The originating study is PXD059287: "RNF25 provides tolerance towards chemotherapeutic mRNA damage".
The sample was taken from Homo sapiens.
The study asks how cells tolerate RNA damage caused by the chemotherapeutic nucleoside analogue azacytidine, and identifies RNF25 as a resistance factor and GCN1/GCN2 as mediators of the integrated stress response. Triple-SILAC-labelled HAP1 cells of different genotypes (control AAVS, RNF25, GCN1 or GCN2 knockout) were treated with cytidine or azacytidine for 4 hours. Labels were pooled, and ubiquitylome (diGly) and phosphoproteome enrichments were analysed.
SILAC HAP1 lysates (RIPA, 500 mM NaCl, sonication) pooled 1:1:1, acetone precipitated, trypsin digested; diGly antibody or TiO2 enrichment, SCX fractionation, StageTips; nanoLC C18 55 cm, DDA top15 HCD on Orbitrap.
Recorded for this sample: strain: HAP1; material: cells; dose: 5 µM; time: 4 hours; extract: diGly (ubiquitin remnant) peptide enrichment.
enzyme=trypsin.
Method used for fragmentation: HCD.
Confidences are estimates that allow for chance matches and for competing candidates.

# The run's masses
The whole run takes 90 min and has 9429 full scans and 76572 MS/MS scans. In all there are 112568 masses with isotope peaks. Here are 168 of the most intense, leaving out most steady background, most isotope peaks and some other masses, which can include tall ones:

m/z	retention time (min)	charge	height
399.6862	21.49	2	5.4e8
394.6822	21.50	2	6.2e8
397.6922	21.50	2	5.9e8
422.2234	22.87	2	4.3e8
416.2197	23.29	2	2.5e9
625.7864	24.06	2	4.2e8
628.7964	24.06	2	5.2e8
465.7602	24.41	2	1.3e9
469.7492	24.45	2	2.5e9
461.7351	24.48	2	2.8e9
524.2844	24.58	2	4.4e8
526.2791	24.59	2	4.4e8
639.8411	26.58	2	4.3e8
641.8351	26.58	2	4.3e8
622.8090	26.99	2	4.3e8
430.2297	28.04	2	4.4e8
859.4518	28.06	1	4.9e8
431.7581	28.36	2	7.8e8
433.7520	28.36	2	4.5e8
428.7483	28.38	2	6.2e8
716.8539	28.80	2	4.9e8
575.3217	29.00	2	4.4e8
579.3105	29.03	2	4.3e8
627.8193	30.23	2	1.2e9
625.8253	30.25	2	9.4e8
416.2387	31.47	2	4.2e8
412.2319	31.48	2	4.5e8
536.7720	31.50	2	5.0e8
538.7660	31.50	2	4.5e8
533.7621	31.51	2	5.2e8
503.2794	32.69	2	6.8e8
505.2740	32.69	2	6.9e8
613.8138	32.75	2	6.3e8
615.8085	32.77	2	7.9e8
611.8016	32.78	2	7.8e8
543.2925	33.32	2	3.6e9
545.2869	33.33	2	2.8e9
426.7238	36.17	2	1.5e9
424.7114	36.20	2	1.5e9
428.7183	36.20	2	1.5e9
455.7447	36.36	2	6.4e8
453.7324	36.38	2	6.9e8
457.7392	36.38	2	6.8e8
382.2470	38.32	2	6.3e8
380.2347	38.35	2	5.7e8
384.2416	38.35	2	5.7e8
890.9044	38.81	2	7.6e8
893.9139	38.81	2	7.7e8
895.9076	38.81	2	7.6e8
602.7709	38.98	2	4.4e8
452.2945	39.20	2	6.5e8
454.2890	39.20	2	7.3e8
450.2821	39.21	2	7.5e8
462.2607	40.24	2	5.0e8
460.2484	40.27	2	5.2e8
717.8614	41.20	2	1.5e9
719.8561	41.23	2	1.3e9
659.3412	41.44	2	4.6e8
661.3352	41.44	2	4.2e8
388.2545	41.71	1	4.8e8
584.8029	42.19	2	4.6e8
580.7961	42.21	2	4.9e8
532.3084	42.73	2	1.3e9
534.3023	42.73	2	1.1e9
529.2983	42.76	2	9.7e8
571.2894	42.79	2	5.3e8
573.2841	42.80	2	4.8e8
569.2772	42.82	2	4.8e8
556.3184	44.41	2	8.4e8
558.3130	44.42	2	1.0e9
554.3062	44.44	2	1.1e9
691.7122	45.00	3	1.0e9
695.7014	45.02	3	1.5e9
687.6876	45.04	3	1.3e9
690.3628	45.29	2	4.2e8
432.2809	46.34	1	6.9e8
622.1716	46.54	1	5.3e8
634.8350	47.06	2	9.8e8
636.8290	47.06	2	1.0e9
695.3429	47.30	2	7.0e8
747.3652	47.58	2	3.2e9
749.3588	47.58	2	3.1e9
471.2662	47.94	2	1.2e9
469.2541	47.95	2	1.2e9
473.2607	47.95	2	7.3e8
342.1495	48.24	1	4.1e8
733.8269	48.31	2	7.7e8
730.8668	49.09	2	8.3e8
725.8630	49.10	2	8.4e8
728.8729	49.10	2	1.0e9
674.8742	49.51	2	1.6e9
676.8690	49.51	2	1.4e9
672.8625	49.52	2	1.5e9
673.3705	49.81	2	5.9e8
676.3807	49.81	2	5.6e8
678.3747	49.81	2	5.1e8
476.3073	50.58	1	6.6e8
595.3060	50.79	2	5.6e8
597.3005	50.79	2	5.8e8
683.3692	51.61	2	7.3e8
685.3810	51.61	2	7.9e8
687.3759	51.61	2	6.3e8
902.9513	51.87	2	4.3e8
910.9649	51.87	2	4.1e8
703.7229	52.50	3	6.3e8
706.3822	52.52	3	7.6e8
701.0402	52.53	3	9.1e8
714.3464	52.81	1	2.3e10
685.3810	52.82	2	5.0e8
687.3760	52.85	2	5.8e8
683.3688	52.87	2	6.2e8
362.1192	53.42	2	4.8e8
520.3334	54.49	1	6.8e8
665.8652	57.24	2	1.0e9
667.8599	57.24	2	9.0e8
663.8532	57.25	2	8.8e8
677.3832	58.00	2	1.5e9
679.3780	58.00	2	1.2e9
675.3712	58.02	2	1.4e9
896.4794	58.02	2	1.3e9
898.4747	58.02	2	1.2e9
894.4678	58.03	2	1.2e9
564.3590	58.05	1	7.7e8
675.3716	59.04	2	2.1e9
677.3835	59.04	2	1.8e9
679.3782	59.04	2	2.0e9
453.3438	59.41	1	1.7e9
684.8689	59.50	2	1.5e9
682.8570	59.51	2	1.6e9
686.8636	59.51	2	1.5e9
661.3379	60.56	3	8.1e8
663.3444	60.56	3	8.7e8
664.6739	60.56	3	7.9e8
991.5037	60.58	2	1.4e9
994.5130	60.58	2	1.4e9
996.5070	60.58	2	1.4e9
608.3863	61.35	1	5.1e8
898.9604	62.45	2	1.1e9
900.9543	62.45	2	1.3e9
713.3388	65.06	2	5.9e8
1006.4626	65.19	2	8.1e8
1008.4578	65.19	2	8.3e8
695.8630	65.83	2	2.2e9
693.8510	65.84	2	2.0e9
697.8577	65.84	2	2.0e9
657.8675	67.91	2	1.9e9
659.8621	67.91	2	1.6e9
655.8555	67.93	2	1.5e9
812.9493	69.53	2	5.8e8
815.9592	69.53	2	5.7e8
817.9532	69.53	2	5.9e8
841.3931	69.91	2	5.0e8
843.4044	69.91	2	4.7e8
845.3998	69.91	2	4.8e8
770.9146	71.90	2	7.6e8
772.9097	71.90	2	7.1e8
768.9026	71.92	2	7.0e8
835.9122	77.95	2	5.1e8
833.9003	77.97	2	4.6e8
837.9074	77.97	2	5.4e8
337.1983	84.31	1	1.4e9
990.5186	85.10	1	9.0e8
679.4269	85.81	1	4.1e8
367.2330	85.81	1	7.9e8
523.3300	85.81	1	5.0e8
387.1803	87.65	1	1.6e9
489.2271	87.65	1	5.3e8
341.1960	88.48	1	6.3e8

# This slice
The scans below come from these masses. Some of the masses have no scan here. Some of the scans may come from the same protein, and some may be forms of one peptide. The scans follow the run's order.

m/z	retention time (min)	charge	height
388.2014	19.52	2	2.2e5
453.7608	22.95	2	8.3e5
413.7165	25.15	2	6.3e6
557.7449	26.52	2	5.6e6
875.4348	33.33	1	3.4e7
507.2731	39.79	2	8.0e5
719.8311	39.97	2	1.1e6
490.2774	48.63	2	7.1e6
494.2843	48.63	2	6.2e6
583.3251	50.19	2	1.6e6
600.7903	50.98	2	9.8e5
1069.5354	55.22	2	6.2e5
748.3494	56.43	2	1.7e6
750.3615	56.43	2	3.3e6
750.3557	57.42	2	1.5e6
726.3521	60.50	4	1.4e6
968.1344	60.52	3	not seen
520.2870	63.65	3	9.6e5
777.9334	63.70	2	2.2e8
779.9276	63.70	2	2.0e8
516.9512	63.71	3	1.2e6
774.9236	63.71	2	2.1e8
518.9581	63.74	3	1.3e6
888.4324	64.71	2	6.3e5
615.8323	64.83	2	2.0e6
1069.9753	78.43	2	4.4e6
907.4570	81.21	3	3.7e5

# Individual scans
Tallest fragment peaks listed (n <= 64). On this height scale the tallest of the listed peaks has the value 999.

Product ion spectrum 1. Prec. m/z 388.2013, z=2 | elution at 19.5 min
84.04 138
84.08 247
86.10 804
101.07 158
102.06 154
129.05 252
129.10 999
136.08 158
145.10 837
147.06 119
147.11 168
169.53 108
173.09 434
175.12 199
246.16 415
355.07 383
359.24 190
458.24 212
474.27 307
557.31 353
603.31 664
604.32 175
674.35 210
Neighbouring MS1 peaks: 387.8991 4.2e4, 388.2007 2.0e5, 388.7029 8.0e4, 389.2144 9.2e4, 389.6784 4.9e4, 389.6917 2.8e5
Assignments: {"175.12": "y1 +R", "246.16": "y2 +A", "359.24": "y3 +L", "474.27": "y4 +D", "603.31": "y5 +E", "674.35": "y6 +A", "173.09": "b2 +TA", "145.10": "a2", "84.04": "imm. E-H2O", "86.10": "imm. L/I", "102.06": "imm. E"}
Leading candidate: TAEDLAR (confidence 0.99)

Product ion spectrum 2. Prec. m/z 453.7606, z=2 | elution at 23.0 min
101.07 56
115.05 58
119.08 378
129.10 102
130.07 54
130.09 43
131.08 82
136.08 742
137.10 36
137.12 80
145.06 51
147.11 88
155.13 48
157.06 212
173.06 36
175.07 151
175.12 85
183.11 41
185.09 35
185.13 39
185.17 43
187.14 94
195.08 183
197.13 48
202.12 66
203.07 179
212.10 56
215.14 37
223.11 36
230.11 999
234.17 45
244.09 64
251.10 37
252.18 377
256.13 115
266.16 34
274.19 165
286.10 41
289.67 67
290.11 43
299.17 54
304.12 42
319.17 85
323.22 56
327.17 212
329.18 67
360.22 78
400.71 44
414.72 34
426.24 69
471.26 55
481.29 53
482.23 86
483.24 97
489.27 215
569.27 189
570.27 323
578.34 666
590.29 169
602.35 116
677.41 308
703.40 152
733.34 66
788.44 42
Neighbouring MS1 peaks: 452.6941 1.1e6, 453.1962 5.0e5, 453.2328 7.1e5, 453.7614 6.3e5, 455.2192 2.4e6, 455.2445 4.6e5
Assignments: {"155.13": "y1 +K[Label:13C(6)15N(2)]", "252.18": "y2 +P", "323.22": "y3 +A", "481.29": "y5 +SA", "578.34": "y6 +P", "289.67": "y6(2+)", "677.41": "y7 +V", "230.11": "b2 +TQ", "329.18": "b3 +V", "426.24": "b4 +P", "137.12": "y1-H2O", "234.17": "y2-H2O", "788.44": "y8-NH3", "212.10": "b2-H2O", "202.12": "a2", "256.13": "internal-PSA", "327.17": "internal-PSAA", "101.07": "imm. Q"}
Leading candidate: TQVPSAAPK[Label:13C(6)15N(2)] (confidence 0.99)

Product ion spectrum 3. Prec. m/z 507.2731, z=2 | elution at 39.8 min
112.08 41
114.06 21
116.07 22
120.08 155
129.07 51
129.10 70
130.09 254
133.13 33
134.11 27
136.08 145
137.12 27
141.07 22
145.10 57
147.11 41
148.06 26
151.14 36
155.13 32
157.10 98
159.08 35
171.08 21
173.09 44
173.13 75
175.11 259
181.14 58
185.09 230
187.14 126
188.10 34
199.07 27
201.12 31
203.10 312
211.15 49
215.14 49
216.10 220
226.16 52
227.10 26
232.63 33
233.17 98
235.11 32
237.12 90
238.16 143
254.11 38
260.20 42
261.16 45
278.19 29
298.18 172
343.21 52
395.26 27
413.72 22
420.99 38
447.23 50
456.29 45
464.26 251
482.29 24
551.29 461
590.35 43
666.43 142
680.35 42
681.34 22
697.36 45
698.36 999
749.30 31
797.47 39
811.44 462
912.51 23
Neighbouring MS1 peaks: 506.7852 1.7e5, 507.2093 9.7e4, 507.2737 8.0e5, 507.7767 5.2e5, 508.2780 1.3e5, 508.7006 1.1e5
Assignments: {"181.14": "y1 +R[Label:13C(6)]", "238.16": "y2 +G", "464.26": "y4 +PE", "232.63": "y4(2+)", "551.29": "y5 +S", "698.36": "y6 +F", "811.44": "y7 +I", "203.10": "b2 +TT", "447.23": "y4-NH3", "680.35": "y6-H2O", "185.09": "b2-H2O", "298.18": "b3-H2O", "175.11": "a2", "187.14": "internal-TI-CO", "215.14": "internal-TI", "227.10": "internal-PE", "233.17": "internal-IF-CO", "235.11": "internal-FS", "261.16": "internal-IF", "120.08": "imm. F"}
Leading candidate: TTIFSPEGR[Label:13C(6)] (confidence 0.99)

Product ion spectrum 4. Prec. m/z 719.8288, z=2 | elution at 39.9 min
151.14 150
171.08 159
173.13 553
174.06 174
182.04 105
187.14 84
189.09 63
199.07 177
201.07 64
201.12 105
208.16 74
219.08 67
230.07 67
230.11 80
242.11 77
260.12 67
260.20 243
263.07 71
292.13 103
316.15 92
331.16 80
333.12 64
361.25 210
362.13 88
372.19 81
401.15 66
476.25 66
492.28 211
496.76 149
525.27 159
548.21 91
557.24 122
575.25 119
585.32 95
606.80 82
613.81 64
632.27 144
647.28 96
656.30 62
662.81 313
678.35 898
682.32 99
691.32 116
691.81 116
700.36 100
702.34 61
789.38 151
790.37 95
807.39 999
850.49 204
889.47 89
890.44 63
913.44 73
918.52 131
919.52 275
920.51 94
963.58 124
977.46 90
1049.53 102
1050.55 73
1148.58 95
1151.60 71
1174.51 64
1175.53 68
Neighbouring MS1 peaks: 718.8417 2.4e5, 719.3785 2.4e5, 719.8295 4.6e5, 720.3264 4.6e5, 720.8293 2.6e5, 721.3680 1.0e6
Assignments: {"260.20": "y2 +LK", "361.25": "y3 +T", "492.28": "y4 +M", "678.35": "y6 +GE", "807.39": "y7 +E", "1049.53": "y8 +K[GG]", "525.27": "y8(2+)", "606.80": "y9(2+) +Y", "632.27": "b4", "331.16": "y6-NH3(2+)", "789.38": "y7-H2O", "790.37": "y7-NH3", "199.07": "a2", "362.13": "a3"}
Leading candidate: [Gln->pyro-Glu]-QDYK[GG]EGEMTLK (confidence 0.99)

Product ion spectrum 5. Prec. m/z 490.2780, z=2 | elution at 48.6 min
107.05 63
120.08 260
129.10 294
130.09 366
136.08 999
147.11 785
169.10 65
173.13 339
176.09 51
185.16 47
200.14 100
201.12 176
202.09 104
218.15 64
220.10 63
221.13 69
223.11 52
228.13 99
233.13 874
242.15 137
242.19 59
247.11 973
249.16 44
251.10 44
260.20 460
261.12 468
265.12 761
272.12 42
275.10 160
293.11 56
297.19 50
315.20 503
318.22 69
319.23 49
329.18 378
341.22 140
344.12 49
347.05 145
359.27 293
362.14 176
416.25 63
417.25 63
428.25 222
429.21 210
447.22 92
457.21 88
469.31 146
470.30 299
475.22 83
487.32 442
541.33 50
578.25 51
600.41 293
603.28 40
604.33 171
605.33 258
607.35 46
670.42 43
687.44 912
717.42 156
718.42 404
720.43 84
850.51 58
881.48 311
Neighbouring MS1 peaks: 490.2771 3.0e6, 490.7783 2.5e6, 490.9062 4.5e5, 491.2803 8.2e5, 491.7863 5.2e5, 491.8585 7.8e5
Assignments: {"147.11": "y1 +K", "260.20": "y2 +L", "359.27": "y3 +V", "487.32": "y4 +Q", "600.41": "y5 +L", "687.44": "y6 +S", "850.51": "y7 +Y", "293.11": "b2 +EY", "129.10": "y1-H2O", "130.09": "y1-NH3", "242.19": "y2-H2O", "469.31": "y4-H2O", "470.30": "y4-NH3", "670.42": "y6-NH3", "275.10": "b2-H2O", "362.14": "b3-H2O", "475.22": "b4-H2O", "603.28": "b5-H2O", "265.12": "a2", "173.13": "internal-SL-CO", "200.14": "internal-QV-CO", "201.12": "internal-SL", "223.11": "internal-YS-CO", "228.13": "internal-QV", "242.15": "internal-LQ", "251.10": "internal-YS", "329.18": "internal-SLQ", "341.22": "internal-LQV", "428.25": "internal-SLQV", "136.08": "imm. Y"}
Leading candidate: EYSLQVLK (confidence 0.99)

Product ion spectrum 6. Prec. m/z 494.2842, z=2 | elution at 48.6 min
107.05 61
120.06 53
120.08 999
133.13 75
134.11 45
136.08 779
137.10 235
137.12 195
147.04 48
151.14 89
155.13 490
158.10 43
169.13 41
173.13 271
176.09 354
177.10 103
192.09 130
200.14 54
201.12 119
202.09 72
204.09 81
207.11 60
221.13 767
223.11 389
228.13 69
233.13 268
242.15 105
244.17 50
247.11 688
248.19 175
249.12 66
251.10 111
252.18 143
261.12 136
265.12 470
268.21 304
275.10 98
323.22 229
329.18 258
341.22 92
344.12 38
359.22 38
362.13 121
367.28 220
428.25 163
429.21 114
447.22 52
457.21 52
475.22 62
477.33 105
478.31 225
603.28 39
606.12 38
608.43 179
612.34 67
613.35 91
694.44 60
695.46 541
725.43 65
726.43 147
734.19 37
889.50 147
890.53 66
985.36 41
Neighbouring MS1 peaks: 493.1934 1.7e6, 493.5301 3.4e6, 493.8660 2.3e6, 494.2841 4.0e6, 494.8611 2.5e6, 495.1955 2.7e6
Relative to scan 5, this peptide measures about 8.01 Da heavier. Moved by the same mass: that scan's y1 to 155.13, y2 to 268.21, y3 to 367.28, y5 to 608.43, y6 to 695.46.
Assignments: {"155.13": "y1 +K[Label:13C(6)15N(2)]", "268.21": "y2 +L", "367.28": "y3 +V", "608.43": "y5 +LQ", "695.46": "y6 +S", "137.12": "y1-H2O", "477.33": "y4-H2O", "478.31": "y4-NH3", "275.10": "b2-H2O", "362.13": "b3-H2O", "475.22": "b4-H2O", "603.28": "b5-H2O", "265.12": "a2", "329.18": "internal-SLQ", "341.22": "internal-LQV", "428.25": "internal-SLQV", "136.08": "imm. Y"}
Leading candidate: EYSLQVLK[Label:13C(6)15N(2)] (confidence 0.99)

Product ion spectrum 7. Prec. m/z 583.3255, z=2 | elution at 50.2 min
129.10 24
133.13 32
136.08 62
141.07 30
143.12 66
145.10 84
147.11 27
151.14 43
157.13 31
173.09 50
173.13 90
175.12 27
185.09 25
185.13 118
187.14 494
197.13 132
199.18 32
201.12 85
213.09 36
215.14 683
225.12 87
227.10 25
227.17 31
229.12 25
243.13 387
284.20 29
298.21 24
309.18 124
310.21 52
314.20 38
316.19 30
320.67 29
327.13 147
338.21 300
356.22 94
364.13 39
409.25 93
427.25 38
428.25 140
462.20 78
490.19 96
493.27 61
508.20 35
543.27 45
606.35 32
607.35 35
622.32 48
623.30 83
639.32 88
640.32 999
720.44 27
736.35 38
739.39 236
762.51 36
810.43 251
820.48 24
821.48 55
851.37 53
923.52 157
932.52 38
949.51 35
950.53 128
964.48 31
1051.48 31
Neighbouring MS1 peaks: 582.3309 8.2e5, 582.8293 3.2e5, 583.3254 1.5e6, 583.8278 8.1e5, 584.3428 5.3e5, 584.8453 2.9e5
Assignments: {"151.14": "y1 +K[Label:2H(4)]", "314.20": "y2 +Y", "428.25": "y3 +N", "543.27": "y4 +D", "640.32": "y5 +P", "320.67": "y5(2+)", "739.39": "y6 +V", "810.43": "y7 +A", "923.52": "y8 +L", "243.13": "b2 +EL", "356.22": "b3 +L", "427.25": "b4 +A", "133.13": "y1-H2O", "622.32": "y5-H2O", "623.30": "y5-NH3", "225.12": "b2-H2O", "338.21": "b3-H2O", "409.25": "b4-H2O", "215.14": "a2", "157.13": "internal-LA-CO", "185.09": "internal-PD-CO", "185.13": "internal-LA", "197.13": "internal-VP", "199.18": "internal-LL-CO", "213.09": "internal-PD", "227.17": "internal-LL", "284.20": "internal-LAV", "298.21": "internal-LLA", "327.13": "internal-PDN", "490.19": "internal-PDNY", "136.08": "imm. Y"}
Leading candidate: ELLAVPDNYK[Label:2H(4)] (confidence 0.99)

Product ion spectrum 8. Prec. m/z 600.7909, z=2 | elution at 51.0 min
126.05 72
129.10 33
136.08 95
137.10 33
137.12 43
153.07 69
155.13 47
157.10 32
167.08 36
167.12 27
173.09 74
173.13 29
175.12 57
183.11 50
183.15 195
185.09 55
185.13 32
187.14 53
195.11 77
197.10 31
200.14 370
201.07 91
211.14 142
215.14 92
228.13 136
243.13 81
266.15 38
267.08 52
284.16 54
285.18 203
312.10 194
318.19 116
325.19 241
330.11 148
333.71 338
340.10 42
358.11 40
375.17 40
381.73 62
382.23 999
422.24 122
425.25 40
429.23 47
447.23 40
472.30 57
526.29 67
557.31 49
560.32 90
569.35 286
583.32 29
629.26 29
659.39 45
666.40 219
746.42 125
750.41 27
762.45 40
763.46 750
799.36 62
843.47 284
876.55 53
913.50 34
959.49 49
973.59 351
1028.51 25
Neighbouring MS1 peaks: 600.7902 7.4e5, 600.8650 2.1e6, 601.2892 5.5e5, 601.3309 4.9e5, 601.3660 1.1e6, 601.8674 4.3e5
Assignments: {"155.13": "y1 +K[+8.0142]", "318.19": "y2 +Y", "447.23": "y3 +E", "560.32": "y4 +L", "659.39": "y5 +V", "746.42": "y6 +S", "843.47": "y7 +P", "422.24": "y7(2+)", "358.11": "b2 +EC[+125.0477]", "137.12": "y1-H2O", "429.23": "y3-H2O", "340.10": "b2-H2O", "330.11": "a2", "136.08": "imm. Y"}
Leading candidate: EC[+125.0477]PSVLEYK[+8.0142] (confidence 0.90)

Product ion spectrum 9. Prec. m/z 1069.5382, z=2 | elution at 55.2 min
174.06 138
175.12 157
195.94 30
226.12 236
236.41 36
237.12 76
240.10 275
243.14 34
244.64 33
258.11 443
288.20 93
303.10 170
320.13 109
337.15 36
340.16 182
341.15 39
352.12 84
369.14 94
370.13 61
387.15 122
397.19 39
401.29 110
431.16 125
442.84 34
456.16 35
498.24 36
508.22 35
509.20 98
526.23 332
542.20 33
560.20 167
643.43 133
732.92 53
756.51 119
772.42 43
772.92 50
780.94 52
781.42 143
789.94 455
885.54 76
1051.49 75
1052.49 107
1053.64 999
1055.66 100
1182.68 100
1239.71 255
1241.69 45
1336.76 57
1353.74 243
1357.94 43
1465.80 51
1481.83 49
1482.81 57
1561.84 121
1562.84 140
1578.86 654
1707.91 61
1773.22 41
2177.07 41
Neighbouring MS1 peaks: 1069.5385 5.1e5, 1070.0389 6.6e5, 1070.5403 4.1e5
Assignments: {"175.12": "y1 +R", "288.20": "y2 +I", "401.29": "y3 +I", "643.43": "y4 +K[GG]", "756.51": "y5 +I", "885.54": "y6 +E", "1053.64": "y8 +PA", "1182.68": "y9 +E", "1239.71": "y10 +G", "1353.74": "y11 +N", "1481.83": "y12 +Q", "1578.86": "y13 +P", "789.94": "y13(2+)", "1707.91": "y14 +E", "174.06": "b1 +[Acetyl]-M", "303.10": "b2 +E", "431.16": "b3 +Q", "560.20": "b4 +E", "1561.84": "y13-NH3", "780.94": "y13-H2O(2+)", "781.42": "y13-NH3(2+)", "542.20": "b4-H2O", "226.12": "internal-PQ", "240.10": "internal-EQ-H2O", "258.11": "internal-EQ", "340.16": "internal-PQN", "369.14": "internal-EQE-H2O", "387.15": "internal-EQE", "397.19": "internal-PQNG", "526.23": "internal-PQNGE", "1562.84": "y13-NH3+i"}
Leading candidate: [Acetyl]-MEQEPQNGEPAEIK[GG]IIR (confidence 0.99)

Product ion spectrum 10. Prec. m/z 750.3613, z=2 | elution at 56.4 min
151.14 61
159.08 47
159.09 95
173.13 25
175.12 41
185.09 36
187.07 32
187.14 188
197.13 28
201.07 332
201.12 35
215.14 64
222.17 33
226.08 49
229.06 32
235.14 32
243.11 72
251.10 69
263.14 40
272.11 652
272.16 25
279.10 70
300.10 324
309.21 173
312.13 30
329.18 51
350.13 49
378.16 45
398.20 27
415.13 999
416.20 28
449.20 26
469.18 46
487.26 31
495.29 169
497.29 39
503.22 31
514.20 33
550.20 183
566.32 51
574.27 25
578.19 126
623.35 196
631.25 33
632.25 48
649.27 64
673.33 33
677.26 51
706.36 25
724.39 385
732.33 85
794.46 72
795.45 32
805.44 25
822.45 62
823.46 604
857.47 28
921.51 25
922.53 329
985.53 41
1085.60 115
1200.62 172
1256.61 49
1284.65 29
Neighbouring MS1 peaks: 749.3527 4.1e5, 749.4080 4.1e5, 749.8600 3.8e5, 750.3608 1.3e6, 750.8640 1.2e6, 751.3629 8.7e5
Assignments: {"151.14": "y1 +K[+4.0251]", "222.17": "y2 +A", "309.21": "y3 +S", "495.29": "y4 +W", "566.32": "y5 +A", "623.35": "y6 +G", "724.39": "y7 +T", "823.46": "y8 +V", "922.53": "y9 +V", "1085.60": "y10 +Y", "1200.62": "y11 +D", "300.10": "b2 +C[+125.0477]A", "415.13": "b3 +D", "578.19": "b4 +Y", "677.26": "b5 +V", "805.44": "y8-H2O", "201.07": "a1", "272.11": "a2", "550.20": "a4", "649.27": "a5", "159.08": "internal-TG", "173.13": "internal-VT-CO", "187.07": "internal-AD", "201.12": "internal-VT", "235.14": "internal-YV-CO", "251.10": "internal-DY-CO", "263.14": "internal-YV", "279.10": "internal-DY", "329.18": "internal-VTGA", "350.13": "internal-ADY", "378.16": "internal-DYV", "416.20": "internal-TGAW", "449.20": "internal-ADYV", "159.09": "imm. W"}
Leading candidate: C[+125.0477]ADYVVTGAWSAK[+4.0251] (confidence 0.90)

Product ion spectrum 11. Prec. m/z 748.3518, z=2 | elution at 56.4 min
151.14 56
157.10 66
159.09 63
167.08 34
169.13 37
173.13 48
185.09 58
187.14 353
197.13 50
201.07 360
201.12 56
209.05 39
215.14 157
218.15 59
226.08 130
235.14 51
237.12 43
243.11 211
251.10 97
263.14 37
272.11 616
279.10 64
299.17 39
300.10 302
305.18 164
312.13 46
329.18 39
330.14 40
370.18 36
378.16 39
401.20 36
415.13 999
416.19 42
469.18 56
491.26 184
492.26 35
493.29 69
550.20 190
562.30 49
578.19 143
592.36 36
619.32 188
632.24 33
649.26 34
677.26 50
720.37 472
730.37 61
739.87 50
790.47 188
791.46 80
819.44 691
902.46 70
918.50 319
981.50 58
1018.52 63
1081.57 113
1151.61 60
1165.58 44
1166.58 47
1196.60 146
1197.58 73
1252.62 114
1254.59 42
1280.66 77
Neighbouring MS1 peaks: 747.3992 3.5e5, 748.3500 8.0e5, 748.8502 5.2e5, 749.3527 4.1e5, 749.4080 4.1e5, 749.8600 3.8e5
Relative to scan 10, this peptide measures about 4.02 Da lighter. The peaks in common include scan 10's b2, b3, b4 and b5. Moved by the same mass: that scan's y2 to 218.15, y3 to 305.18, y4 to 491.26, y5 to 562.30, y6 to 619.32.
Assignments: {"218.15": "y2 +AK", "305.18": "y3 +S", "491.26": "y4 +W", "562.30": "y5 +A", "619.32": "y6 +G", "720.37": "y7 +T", "819.44": "y8 +V", "918.50": "y9 +V", "1081.57": "y10 +Y", "1196.60": "y11 +D", "300.10": "b2 +C[+125.0477]A", "415.13": "b3 +D", "578.19": "b4 +Y", "677.26": "b5 +V", "201.12": "y2-NH3", "201.07": "a1", "272.11": "a2", "550.20": "a4", "649.26": "a5", "251.10": "internal-DY-CO", "263.14": "internal-YV", "279.10": "internal-DY", "329.18": "internal-VTGA", "378.16": "internal-DYV", "416.19": "internal-TGAW", "159.09": "imm. W"}
Leading candidate: C[+125.0477]ADYVVTGAWSAK (confidence 0.90)

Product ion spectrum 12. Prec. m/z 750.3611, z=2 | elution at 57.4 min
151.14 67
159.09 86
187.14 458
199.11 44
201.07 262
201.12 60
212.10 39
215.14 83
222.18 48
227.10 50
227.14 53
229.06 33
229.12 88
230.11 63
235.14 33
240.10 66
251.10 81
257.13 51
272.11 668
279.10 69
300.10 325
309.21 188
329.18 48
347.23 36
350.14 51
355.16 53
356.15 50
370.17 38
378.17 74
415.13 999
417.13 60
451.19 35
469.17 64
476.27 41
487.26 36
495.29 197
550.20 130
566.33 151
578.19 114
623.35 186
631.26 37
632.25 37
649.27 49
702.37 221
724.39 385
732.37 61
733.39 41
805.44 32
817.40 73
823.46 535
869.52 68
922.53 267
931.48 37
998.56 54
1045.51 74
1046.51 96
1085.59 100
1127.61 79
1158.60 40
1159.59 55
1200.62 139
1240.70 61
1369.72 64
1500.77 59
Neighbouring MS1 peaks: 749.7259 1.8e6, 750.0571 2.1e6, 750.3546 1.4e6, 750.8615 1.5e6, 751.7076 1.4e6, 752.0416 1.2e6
Same precursor as scan 10. The peaks in common include scan 10's y3, y4, y6, y7, y8, y9, y10 and y11.
Assignments: {"151.14": "y1 +K[+4.0251]", "222.18": "y2 +A", "309.21": "y3 +S", "495.29": "y4 +W", "623.35": "y6 +GA", "724.39": "y7 +T", "823.46": "y8 +V", "922.53": "y9 +V", "1085.59": "y10 +Y", "1200.62": "y11 +D", "300.10": "b2 +C[+125.0477]A", "415.13": "b3 +D", "578.19": "b4 +Y", "805.44": "y8-H2O", "201.07": "a1", "272.11": "a2", "550.20": "a4", "201.12": "internal-VT", "212.10": "internal-TGA-H2O", "230.11": "internal-TGA", "251.10": "internal-DY-CO", "279.10": "internal-DY", "329.18": "internal-VTGA", "350.14": "internal-ADY", "378.17": "internal-DYV", "159.09": "imm. W"}
Leading candidate: C[+125.0477]ADYVVTGAWSAK[+4.0251] (confidence 0.90)

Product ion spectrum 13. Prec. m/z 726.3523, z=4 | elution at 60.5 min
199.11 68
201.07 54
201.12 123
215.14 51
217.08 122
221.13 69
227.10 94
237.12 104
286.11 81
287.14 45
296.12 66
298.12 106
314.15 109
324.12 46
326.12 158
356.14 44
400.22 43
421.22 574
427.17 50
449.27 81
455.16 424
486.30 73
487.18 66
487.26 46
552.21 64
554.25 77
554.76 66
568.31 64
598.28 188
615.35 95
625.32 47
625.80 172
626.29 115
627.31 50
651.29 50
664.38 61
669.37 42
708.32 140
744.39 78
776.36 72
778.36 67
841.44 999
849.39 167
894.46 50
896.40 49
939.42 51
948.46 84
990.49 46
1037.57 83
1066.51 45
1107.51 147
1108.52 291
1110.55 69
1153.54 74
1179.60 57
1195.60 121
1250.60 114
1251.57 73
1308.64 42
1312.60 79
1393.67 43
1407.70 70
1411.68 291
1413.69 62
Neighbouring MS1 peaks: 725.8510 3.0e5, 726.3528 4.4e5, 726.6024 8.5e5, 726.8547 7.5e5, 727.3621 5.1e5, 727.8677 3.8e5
Assignments: {"486.30": "y3 +K[+114.0429]PK", "615.35": "y4 +E", "744.39": "y5 +E", "841.44": "y6 +P", "421.22": "y6(2+)", "1037.57": "y8 +PV", "217.08": "b2 +DT", "1312.60": "b12", "1411.68": "b13 +V", "286.11": "b3-H2O", "1393.67": "b13-H2O", "356.14": "internal-PEE", "455.16": "internal-PC[+125.0477]E", "552.21": "internal-PC[+125.0477]EP", "598.28": "internal-PEEK[+114.0429]"}
Leading candidate: DTSSEEVNLSHIVPC[+125.0477]EPVPEEK[+114.0429]PK (confidence 0.80); alternatively DTSSEEVNLSHIVPC[+125.0477]EPVPEEKPK[+114.0429] (confidence 0.10)

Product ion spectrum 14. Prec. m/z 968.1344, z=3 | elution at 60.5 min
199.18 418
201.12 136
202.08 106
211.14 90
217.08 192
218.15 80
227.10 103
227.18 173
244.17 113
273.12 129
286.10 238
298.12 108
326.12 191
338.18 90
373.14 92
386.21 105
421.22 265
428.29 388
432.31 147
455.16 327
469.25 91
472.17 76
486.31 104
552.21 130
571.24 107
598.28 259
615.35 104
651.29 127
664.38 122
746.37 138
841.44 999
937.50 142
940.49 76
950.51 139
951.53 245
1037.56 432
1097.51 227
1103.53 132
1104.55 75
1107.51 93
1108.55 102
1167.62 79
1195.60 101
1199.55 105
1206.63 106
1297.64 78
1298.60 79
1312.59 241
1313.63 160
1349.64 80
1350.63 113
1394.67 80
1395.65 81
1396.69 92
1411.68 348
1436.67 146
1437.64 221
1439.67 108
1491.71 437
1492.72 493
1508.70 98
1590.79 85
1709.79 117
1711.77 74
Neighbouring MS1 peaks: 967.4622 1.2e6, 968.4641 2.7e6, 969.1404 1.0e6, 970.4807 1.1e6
Assignments: {"244.17": "y2 +PK", "486.31": "y3 +K[+114.0429]", "615.35": "y4 +E", "841.44": "y6 +PE", "421.22": "y6(2+)", "940.49": "y7 +V", "1037.56": "y8 +P", "1394.67": "y10 +C[+125.0477]E", "1491.71": "y11 +P", "746.37": "y11(2+)", "1590.79": "y12 +V", "217.08": "b2 +DT", "1312.59": "b12", "1411.68": "b13 +V", "1508.70": "b14 +P", "286.10": "b3-H2O", "373.14": "b4-H2O", "338.18": "internal-LSH", "552.21": "internal-PC[+125.0477]EP", "598.28": "internal-PEEK[+114.0429]", "1492.72": "y11+i"}
Leading candidate: DTSSEEVNLSHIVPC[+125.0477]EPVPEEK[+114.0429]PK (confidence 0.90)

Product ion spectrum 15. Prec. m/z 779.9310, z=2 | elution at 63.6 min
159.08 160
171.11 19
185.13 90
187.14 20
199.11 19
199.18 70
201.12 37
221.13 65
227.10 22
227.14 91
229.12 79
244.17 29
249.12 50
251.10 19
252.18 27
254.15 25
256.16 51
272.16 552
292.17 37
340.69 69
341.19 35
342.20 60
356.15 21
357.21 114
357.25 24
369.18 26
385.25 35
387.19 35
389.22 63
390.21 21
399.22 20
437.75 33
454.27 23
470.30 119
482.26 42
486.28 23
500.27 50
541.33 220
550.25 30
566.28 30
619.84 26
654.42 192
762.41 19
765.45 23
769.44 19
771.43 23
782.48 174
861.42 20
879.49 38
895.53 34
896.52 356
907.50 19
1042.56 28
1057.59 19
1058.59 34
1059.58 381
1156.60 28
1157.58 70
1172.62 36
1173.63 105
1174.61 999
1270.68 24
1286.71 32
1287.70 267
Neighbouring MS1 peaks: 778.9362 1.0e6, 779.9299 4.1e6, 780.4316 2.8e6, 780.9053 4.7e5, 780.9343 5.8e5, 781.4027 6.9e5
Assignments: {"185.13": "y1 +R[Label:13C(6)15N(4)]", "256.16": "y2 +A", "470.30": "y4 +LT", "541.33": "y5 +A", "654.42": "y6 +L", "782.48": "y7 +Q", "896.52": "y8 +N", "1059.58": "y9 +Y", "1174.61": "y10 +D", "1287.70": "y11 +I", "159.08": "b2 +TG", "272.16": "b3 +L", "385.25": "b4 +I", "500.27": "b5 +D", "765.45": "y7-NH3", "879.49": "y8-NH3", "1042.56": "y9-NH3", "1156.60": "y10-H2O", "1157.58": "y10-NH3", "1270.68": "y11-NH3", "254.15": "b3-H2O", "482.26": "b5-H2O", "244.17": "a3", "357.25": "a4", "171.11": "internal-GL", "201.12": "internal-ID-CO", "229.12": "internal-ID", "342.20": "internal-LID", "399.22": "internal-GLID"}
Leading candidate: TGLIDYNQLALTAR[Label:13C(6)15N(4)] (confidence 0.99)

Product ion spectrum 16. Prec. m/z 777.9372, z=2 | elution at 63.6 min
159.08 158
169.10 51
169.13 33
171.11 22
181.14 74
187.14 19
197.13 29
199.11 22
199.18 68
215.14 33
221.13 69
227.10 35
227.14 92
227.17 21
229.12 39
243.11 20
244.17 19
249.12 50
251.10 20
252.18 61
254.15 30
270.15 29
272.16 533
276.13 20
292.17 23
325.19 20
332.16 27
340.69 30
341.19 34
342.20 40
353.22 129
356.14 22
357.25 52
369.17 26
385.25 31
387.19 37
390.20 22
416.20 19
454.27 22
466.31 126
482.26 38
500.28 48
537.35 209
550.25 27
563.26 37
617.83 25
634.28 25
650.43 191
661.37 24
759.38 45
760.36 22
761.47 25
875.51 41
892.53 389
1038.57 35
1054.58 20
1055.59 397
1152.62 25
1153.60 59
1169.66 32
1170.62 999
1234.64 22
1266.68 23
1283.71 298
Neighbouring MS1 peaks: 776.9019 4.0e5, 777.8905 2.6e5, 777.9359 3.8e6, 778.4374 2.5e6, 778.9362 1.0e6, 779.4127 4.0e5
Compared with scan 15, this peptide measures about 3.99 Da lighter. Shared peaks include that scan's b2, b3, b4 and b5. Moved by the same mass: scan 15's y1 to 181.14, y2 to 252.18, y4 to 466.31, y5 to 537.35, y6 to 650.43.
Assignments: {"181.14": "y1 +R[Label:13C(6)]", "252.18": "y2 +A", "353.22": "y3 +T", "466.31": "y4 +L", "537.35": "y5 +A", "650.43": "y6 +L", "892.53": "y8 +NQ", "1055.59": "y9 +Y", "1170.62": "y10 +D", "1283.71": "y11 +I", "159.08": "b2 +TG", "272.16": "b3 +L", "385.25": "b4 +I", "500.28": "b5 +D", "875.51": "y8-NH3", "1038.57": "y9-NH3", "1153.60": "y10-NH3", "1266.68": "y11-NH3", "254.15": "b3-H2O", "482.26": "b5-H2O", "760.36": "b7-NH3", "244.17": "a3", "357.25": "a4", "171.11": "internal-GL", "187.14": "internal-LT-CO", "197.13": "internal-LT-H2O", "199.18": "internal-LI-CO", "215.14": "internal-LT", "227.17": "internal-LI", "229.12": "internal-ID", "243.11": "internal-NQ", "342.20": "internal-LID"}
Leading candidate: TGLIDYNQLALTAR[Label:13C(6)] (confidence 0.99)

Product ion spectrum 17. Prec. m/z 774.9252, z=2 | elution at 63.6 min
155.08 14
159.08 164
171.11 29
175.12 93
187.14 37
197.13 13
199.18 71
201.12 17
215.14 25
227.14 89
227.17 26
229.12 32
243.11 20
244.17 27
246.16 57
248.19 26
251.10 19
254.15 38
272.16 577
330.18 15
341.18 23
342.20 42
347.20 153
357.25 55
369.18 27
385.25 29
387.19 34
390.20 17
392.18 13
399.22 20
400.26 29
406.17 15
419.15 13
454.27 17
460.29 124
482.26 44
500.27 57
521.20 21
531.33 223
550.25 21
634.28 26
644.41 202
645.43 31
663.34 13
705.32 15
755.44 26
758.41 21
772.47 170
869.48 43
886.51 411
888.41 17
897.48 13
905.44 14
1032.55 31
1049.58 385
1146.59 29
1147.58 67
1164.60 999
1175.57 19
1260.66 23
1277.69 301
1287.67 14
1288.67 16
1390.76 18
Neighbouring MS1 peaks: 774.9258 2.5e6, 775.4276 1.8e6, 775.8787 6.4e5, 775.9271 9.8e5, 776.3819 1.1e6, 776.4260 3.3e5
Compared with scan 16, this peptide measures about 6.02 Da lighter. Shared peaks include scan 16's b2, b3, b4 and b5. Moved by the same mass: that scan's y1 to 175.12, y2 to 246.16, y3 to 347.20, y4 to 460.29, y5 to 531.33.
Assignments: {"175.12": "y1 +R", "246.16": "y2 +A", "347.20": "y3 +T", "460.29": "y4 +L", "531.33": "y5 +A", "644.41": "y6 +L", "772.47": "y7 +Q", "886.51": "y8 +N", "1049.58": "y9 +Y", "1164.60": "y10 +D", "1277.69": "y11 +I", "1390.76": "y12 +L", "159.08": "b2 +TG", "272.16": "b3 +L", "385.25": "b4 +I", "500.27": "b5 +D", "663.34": "b6 +Y", "905.44": "b8 +NQ", "330.18": "y3-NH3", "755.44": "y7-NH3", "869.48": "y8-NH3", "1032.55": "y9-NH3", "1146.59": "y10-H2O", "1147.58": "y10-NH3", "1260.66": "y11-NH3", "254.15": "b3-H2O", "482.26": "b5-H2O", "888.41": "b8-NH3", "244.17": "a3", "357.25": "a4", "171.11": "internal-GL", "187.14": "internal-LT-CO", "197.13": "internal-LT-H2O", "199.18": "internal-LI-CO", "201.12": "internal-ID-CO", "215.14": "internal-LT", "227.17": "internal-LI", "229.12": "internal-ID", "243.11": "internal-NQ", "342.20": "internal-LID", "392.18": "internal-IDY", "399.22": "internal-GLID", "406.17": "internal-YNQ", "521.20": "internal-DYNQ"}
Leading candidate: TGLIDYNQLALTAR (confidence 0.99)

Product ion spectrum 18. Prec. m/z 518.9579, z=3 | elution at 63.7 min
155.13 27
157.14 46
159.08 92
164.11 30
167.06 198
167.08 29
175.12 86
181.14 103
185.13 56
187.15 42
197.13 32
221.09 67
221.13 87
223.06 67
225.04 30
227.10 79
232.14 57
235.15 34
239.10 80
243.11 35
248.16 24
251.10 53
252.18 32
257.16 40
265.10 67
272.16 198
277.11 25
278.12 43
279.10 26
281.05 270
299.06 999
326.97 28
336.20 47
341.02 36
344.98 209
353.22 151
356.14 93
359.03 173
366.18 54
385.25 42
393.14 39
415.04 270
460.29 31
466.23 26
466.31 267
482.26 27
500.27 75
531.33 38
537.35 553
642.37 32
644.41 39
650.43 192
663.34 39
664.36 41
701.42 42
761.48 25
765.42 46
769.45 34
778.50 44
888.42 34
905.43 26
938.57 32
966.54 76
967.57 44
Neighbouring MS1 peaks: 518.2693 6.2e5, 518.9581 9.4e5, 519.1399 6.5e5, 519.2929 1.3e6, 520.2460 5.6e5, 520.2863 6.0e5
Same neutral mass as scan 16, in a different charge state and at about the same time. Shared peaks include scan 16's b4, b5, y1, y2, y3, y4, y5 and y6.
Assignments: {"181.14": "y1 +R[Label:13C(6)]", "252.18": "y2 +A", "353.22": "y3 +T", "466.31": "y4 +L", "537.35": "y5 +A", "650.43": "y6 +L", "778.50": "y7 +Q", "159.08": "b2 +TG", "272.16": "b3 +L", "385.25": "b4 +I", "500.27": "b5 +D", "663.34": "b6 +Y", "905.43": "b8 +NQ", "164.11": "y1-NH3", "235.15": "y2-NH3", "336.20": "y3-NH3", "482.26": "b5-H2O", "888.42": "b8-NH3", "393.14": "internal-DYN"}
Leading candidate: TGLIDYNQLALTAR[Label:13C(6)] (confidence 0.99)

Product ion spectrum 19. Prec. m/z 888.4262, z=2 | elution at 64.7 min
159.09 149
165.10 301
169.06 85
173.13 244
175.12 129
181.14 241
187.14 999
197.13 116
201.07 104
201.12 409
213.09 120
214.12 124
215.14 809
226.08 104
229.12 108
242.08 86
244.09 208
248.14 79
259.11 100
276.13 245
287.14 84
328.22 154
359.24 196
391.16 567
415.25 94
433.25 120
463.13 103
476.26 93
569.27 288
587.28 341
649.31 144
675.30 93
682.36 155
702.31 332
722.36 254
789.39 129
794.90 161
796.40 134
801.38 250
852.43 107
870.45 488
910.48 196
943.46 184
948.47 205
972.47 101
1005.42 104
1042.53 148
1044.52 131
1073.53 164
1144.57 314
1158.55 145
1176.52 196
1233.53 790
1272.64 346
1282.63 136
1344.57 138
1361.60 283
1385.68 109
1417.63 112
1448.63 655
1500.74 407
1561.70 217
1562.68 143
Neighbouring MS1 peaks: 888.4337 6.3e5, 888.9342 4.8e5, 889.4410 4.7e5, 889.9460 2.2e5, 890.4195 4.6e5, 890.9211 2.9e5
Assignments: {"181.14": "y1 +R[+6.0201]", "587.28": "y4 +YQD", "702.31": "y5 +D", "801.38": "y6 +V", "948.47": "y7 +F", "1176.52": "y8 +C[+125.0477]", "1233.53": "y9 +G", "1361.60": "y10 +Q", "1448.63": "y11 +S", "1561.70": "y12 +L", "215.14": "b2 +TL", "328.22": "b3 +L", "415.25": "b4 +S", "569.27": "y4-H2O", "1344.57": "y10-NH3", "197.13": "b2-H2O", "187.14": "a2", "173.13": "internal-LS-CO", "201.12": "internal-LS", "244.09": "internal-QD"}
Leading candidate: TLLSQGC[+125.0477]FVDYQDR[+6.0201] (confidence 0.90)

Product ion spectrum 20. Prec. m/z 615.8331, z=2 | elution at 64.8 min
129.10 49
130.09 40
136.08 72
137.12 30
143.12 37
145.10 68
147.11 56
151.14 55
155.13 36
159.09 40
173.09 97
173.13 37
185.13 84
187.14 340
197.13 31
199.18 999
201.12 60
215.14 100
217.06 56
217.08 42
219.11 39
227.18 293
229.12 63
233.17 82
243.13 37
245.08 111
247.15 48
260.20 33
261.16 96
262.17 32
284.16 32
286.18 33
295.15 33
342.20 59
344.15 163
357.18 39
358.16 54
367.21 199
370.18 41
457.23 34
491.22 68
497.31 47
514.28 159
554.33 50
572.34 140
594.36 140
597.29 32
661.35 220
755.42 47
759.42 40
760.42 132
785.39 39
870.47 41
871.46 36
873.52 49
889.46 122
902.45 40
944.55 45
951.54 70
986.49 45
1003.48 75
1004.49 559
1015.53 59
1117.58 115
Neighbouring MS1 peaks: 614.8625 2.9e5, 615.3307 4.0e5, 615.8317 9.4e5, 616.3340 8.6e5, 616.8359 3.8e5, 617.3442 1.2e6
Assignments: {"151.14": "y1 +K[Label:2H(4)]", "367.21": "y3 +SE", "514.28": "y4 +F", "661.35": "y5 +F", "760.42": "y6 +V", "889.46": "y7 +E", "1004.49": "y8 +D", "1117.58": "y9 +L", "227.18": "b2 +LL", "342.20": "b3 +D", "262.17": "y2-H2O", "871.46": "y7-H2O", "986.49": "y8-H2O", "199.18": "a2", "201.12": "internal-LD-CO", "217.08": "internal-SE", "229.12": "internal-LD", "245.08": "internal-DE", "247.15": "internal-VF", "295.15": "internal-FF", "344.15": "internal-DEV", "358.16": "internal-LDE", "457.23": "internal-LDEV", "491.22": "internal-DEVF"}
Leading candidate: LLDEVFFSEK[Label:2H(4)] (confidence 0.99)

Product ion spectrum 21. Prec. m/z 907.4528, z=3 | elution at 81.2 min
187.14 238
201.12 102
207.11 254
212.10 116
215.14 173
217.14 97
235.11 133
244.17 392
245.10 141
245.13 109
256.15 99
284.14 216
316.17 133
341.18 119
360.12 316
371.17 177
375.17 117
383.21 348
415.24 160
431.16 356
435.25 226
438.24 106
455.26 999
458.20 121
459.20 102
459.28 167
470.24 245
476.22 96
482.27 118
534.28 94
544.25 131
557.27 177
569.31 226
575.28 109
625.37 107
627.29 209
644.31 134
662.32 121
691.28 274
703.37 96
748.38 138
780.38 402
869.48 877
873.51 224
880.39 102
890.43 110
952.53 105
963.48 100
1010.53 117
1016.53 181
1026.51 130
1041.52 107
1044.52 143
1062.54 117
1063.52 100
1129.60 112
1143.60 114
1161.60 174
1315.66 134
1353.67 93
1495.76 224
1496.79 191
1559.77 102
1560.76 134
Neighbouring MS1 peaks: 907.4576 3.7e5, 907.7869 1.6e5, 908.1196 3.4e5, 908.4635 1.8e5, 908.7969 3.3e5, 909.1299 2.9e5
Assignments: {"244.17": "y2 +PK", "455.26": "y4 +PN", "625.37": "y6 +AV", "869.48": "y8 +PF", "435.25": "y8(2+)", "1016.53": "y9 +M[Oxidation]", "1129.60": "y10 +L", "1315.66": "y12 +DA", "1559.77": "y14 +PM[Oxidation]", "780.38": "y14(2+)", "235.11": "b2 +SF", "1062.54": "b10", "1161.60": "b11 +V", "341.18": "y3-NH3", "438.24": "y4-NH3", "952.53": "y9-CH4SO", "1495.76": "y14-CH4SO", "748.38": "y14-CH4SO(2+)", "963.48": "y17-H2O(2+)", "375.17": "b4-H2O", "476.22": "b5-H2O", "575.28": "b6-H2O", "662.32": "b7-H2O", "1044.52": "b10-H2O", "1143.60": "b11-H2O", "207.11": "a2", "201.12": "internal-TV", "212.10": "internal-PN", "217.14": "internal-PF-CO", "245.10": "internal-PM[Oxidation]", "245.13": "internal-PF", "256.15": "internal-PW-CO", "284.14": "internal-PW", "316.17": "internal-PFA", "360.12": "internal-PM[Oxidation]D", "371.17": "internal-SPW", "383.21": "internal-PWV", "415.24": "internal-PFAV", "431.16": "internal-PM[Oxidation]DA", "470.24": "internal-VSPW", "544.25": "internal-PM[Oxidation]DAL", "691.28": "internal-PM[Oxidation]DALM[Oxidation]"}
Leading candidate: SFGTTVSPWVVPM[Oxidation]DALM[Oxidation]PFAVPNPK (confidence 0.90)

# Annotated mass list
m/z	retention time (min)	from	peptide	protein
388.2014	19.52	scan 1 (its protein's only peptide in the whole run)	TAEDLAR	DAPK1 (rests on one peptide)
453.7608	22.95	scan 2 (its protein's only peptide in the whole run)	TQVPSAAPK[Label:13C(6)15N(2)]	NYNRIN (rests on one peptide)
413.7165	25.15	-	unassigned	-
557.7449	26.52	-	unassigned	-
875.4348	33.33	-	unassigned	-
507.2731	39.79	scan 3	TTIFSPEGR[Label:13C(6)]	PSMA4
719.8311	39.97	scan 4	[Gln->pyro-Glu]-QDYK[GG]EGEMTLK	PSMA4
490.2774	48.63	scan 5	EYSLQVLK	SHMT2
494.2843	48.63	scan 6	EYSLQVLK[Label:13C(6)15N(2)]	SHMT2
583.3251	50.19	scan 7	ELLAVPDNYK[Label:2H(4)]	PSAT1
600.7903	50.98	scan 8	EC[+125.0477]PSVLEYK[+8.0142]	PSAT1
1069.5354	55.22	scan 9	[Acetyl]-MEQEPQNGEPAEIK[GG]IIR	SPART
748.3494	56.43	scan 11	C[+125.0477]ADYVVTGAWSAK	PSAT1
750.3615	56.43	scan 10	C[+125.0477]ADYVVTGAWSAK[+4.0251]	PSAT1
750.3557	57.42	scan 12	C[+125.0477]ADYVVTGAWSAK[+4.0251]	PSAT1
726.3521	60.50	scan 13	DTSSEEVNLSHIVPC[+125.0477]EPVPEEK[+114.0429]PK (site uncertain)	SPART
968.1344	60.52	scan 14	DTSSEEVNLSHIVPC[+125.0477]EPVPEEK[+114.0429]PK	SPART
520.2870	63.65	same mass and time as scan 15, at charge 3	TGLIDYNQLALTAR[Label:13C(6)15N(4)]	SHMT2
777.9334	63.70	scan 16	TGLIDYNQLALTAR[Label:13C(6)]	SHMT2
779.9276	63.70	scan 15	TGLIDYNQLALTAR[Label:13C(6)15N(4)]	SHMT2
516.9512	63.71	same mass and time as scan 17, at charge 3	TGLIDYNQLALTAR	SHMT2
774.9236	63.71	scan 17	TGLIDYNQLALTAR	SHMT2
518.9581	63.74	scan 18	TGLIDYNQLALTAR[Label:13C(6)]	SHMT2
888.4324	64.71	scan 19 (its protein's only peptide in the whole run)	TLLSQGC[+125.0477]FVDYQDR[+6.0201]	DAPK1 (rests on one peptide)
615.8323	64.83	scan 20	LLDEVFFSEK[Label:2H(4)]	PSMA4
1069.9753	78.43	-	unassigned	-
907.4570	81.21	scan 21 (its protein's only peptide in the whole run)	SFGTTVSPWVVPM[Oxidation]DALM[Oxidation]PFAVPNPK	FAH (rests on one peptide)

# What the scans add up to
- Scans 1 and 19: 2 peptides of Death-associated protein kinase 1 (DAPK1, P53355). These scans cover residues 562-575 and 645-651 of its 1430 residues.
- Scans 3, 4 and 20: 3 peptides of Proteasome subunit alpha type-4 (PSMA4, P25789). These scans cover residues 9-17, 55-64 and 177-187 of its 261 residues.
- Scans 5, 6, 15, 16, 17 and 18: 2 peptides of Serine hydroxymethyltransferase, mitochondrial (SHMT2, P34897). These scans cover residues 201-214 and 349-356 of its 504 residues.
- Scans 7, 8, 10, 11 and 12: 3 peptides of Phosphoserine aminotransferase (PSAT1, Q9Y617). These scans cover residues 62-71, 98-110 and 223-231 of its 370 residues.
- Scans 9, 13 and 14: 2 peptides of Spartin (SPART, Q8N0X7). These scans cover residues 1-17 and 391-414 of its 666 residues.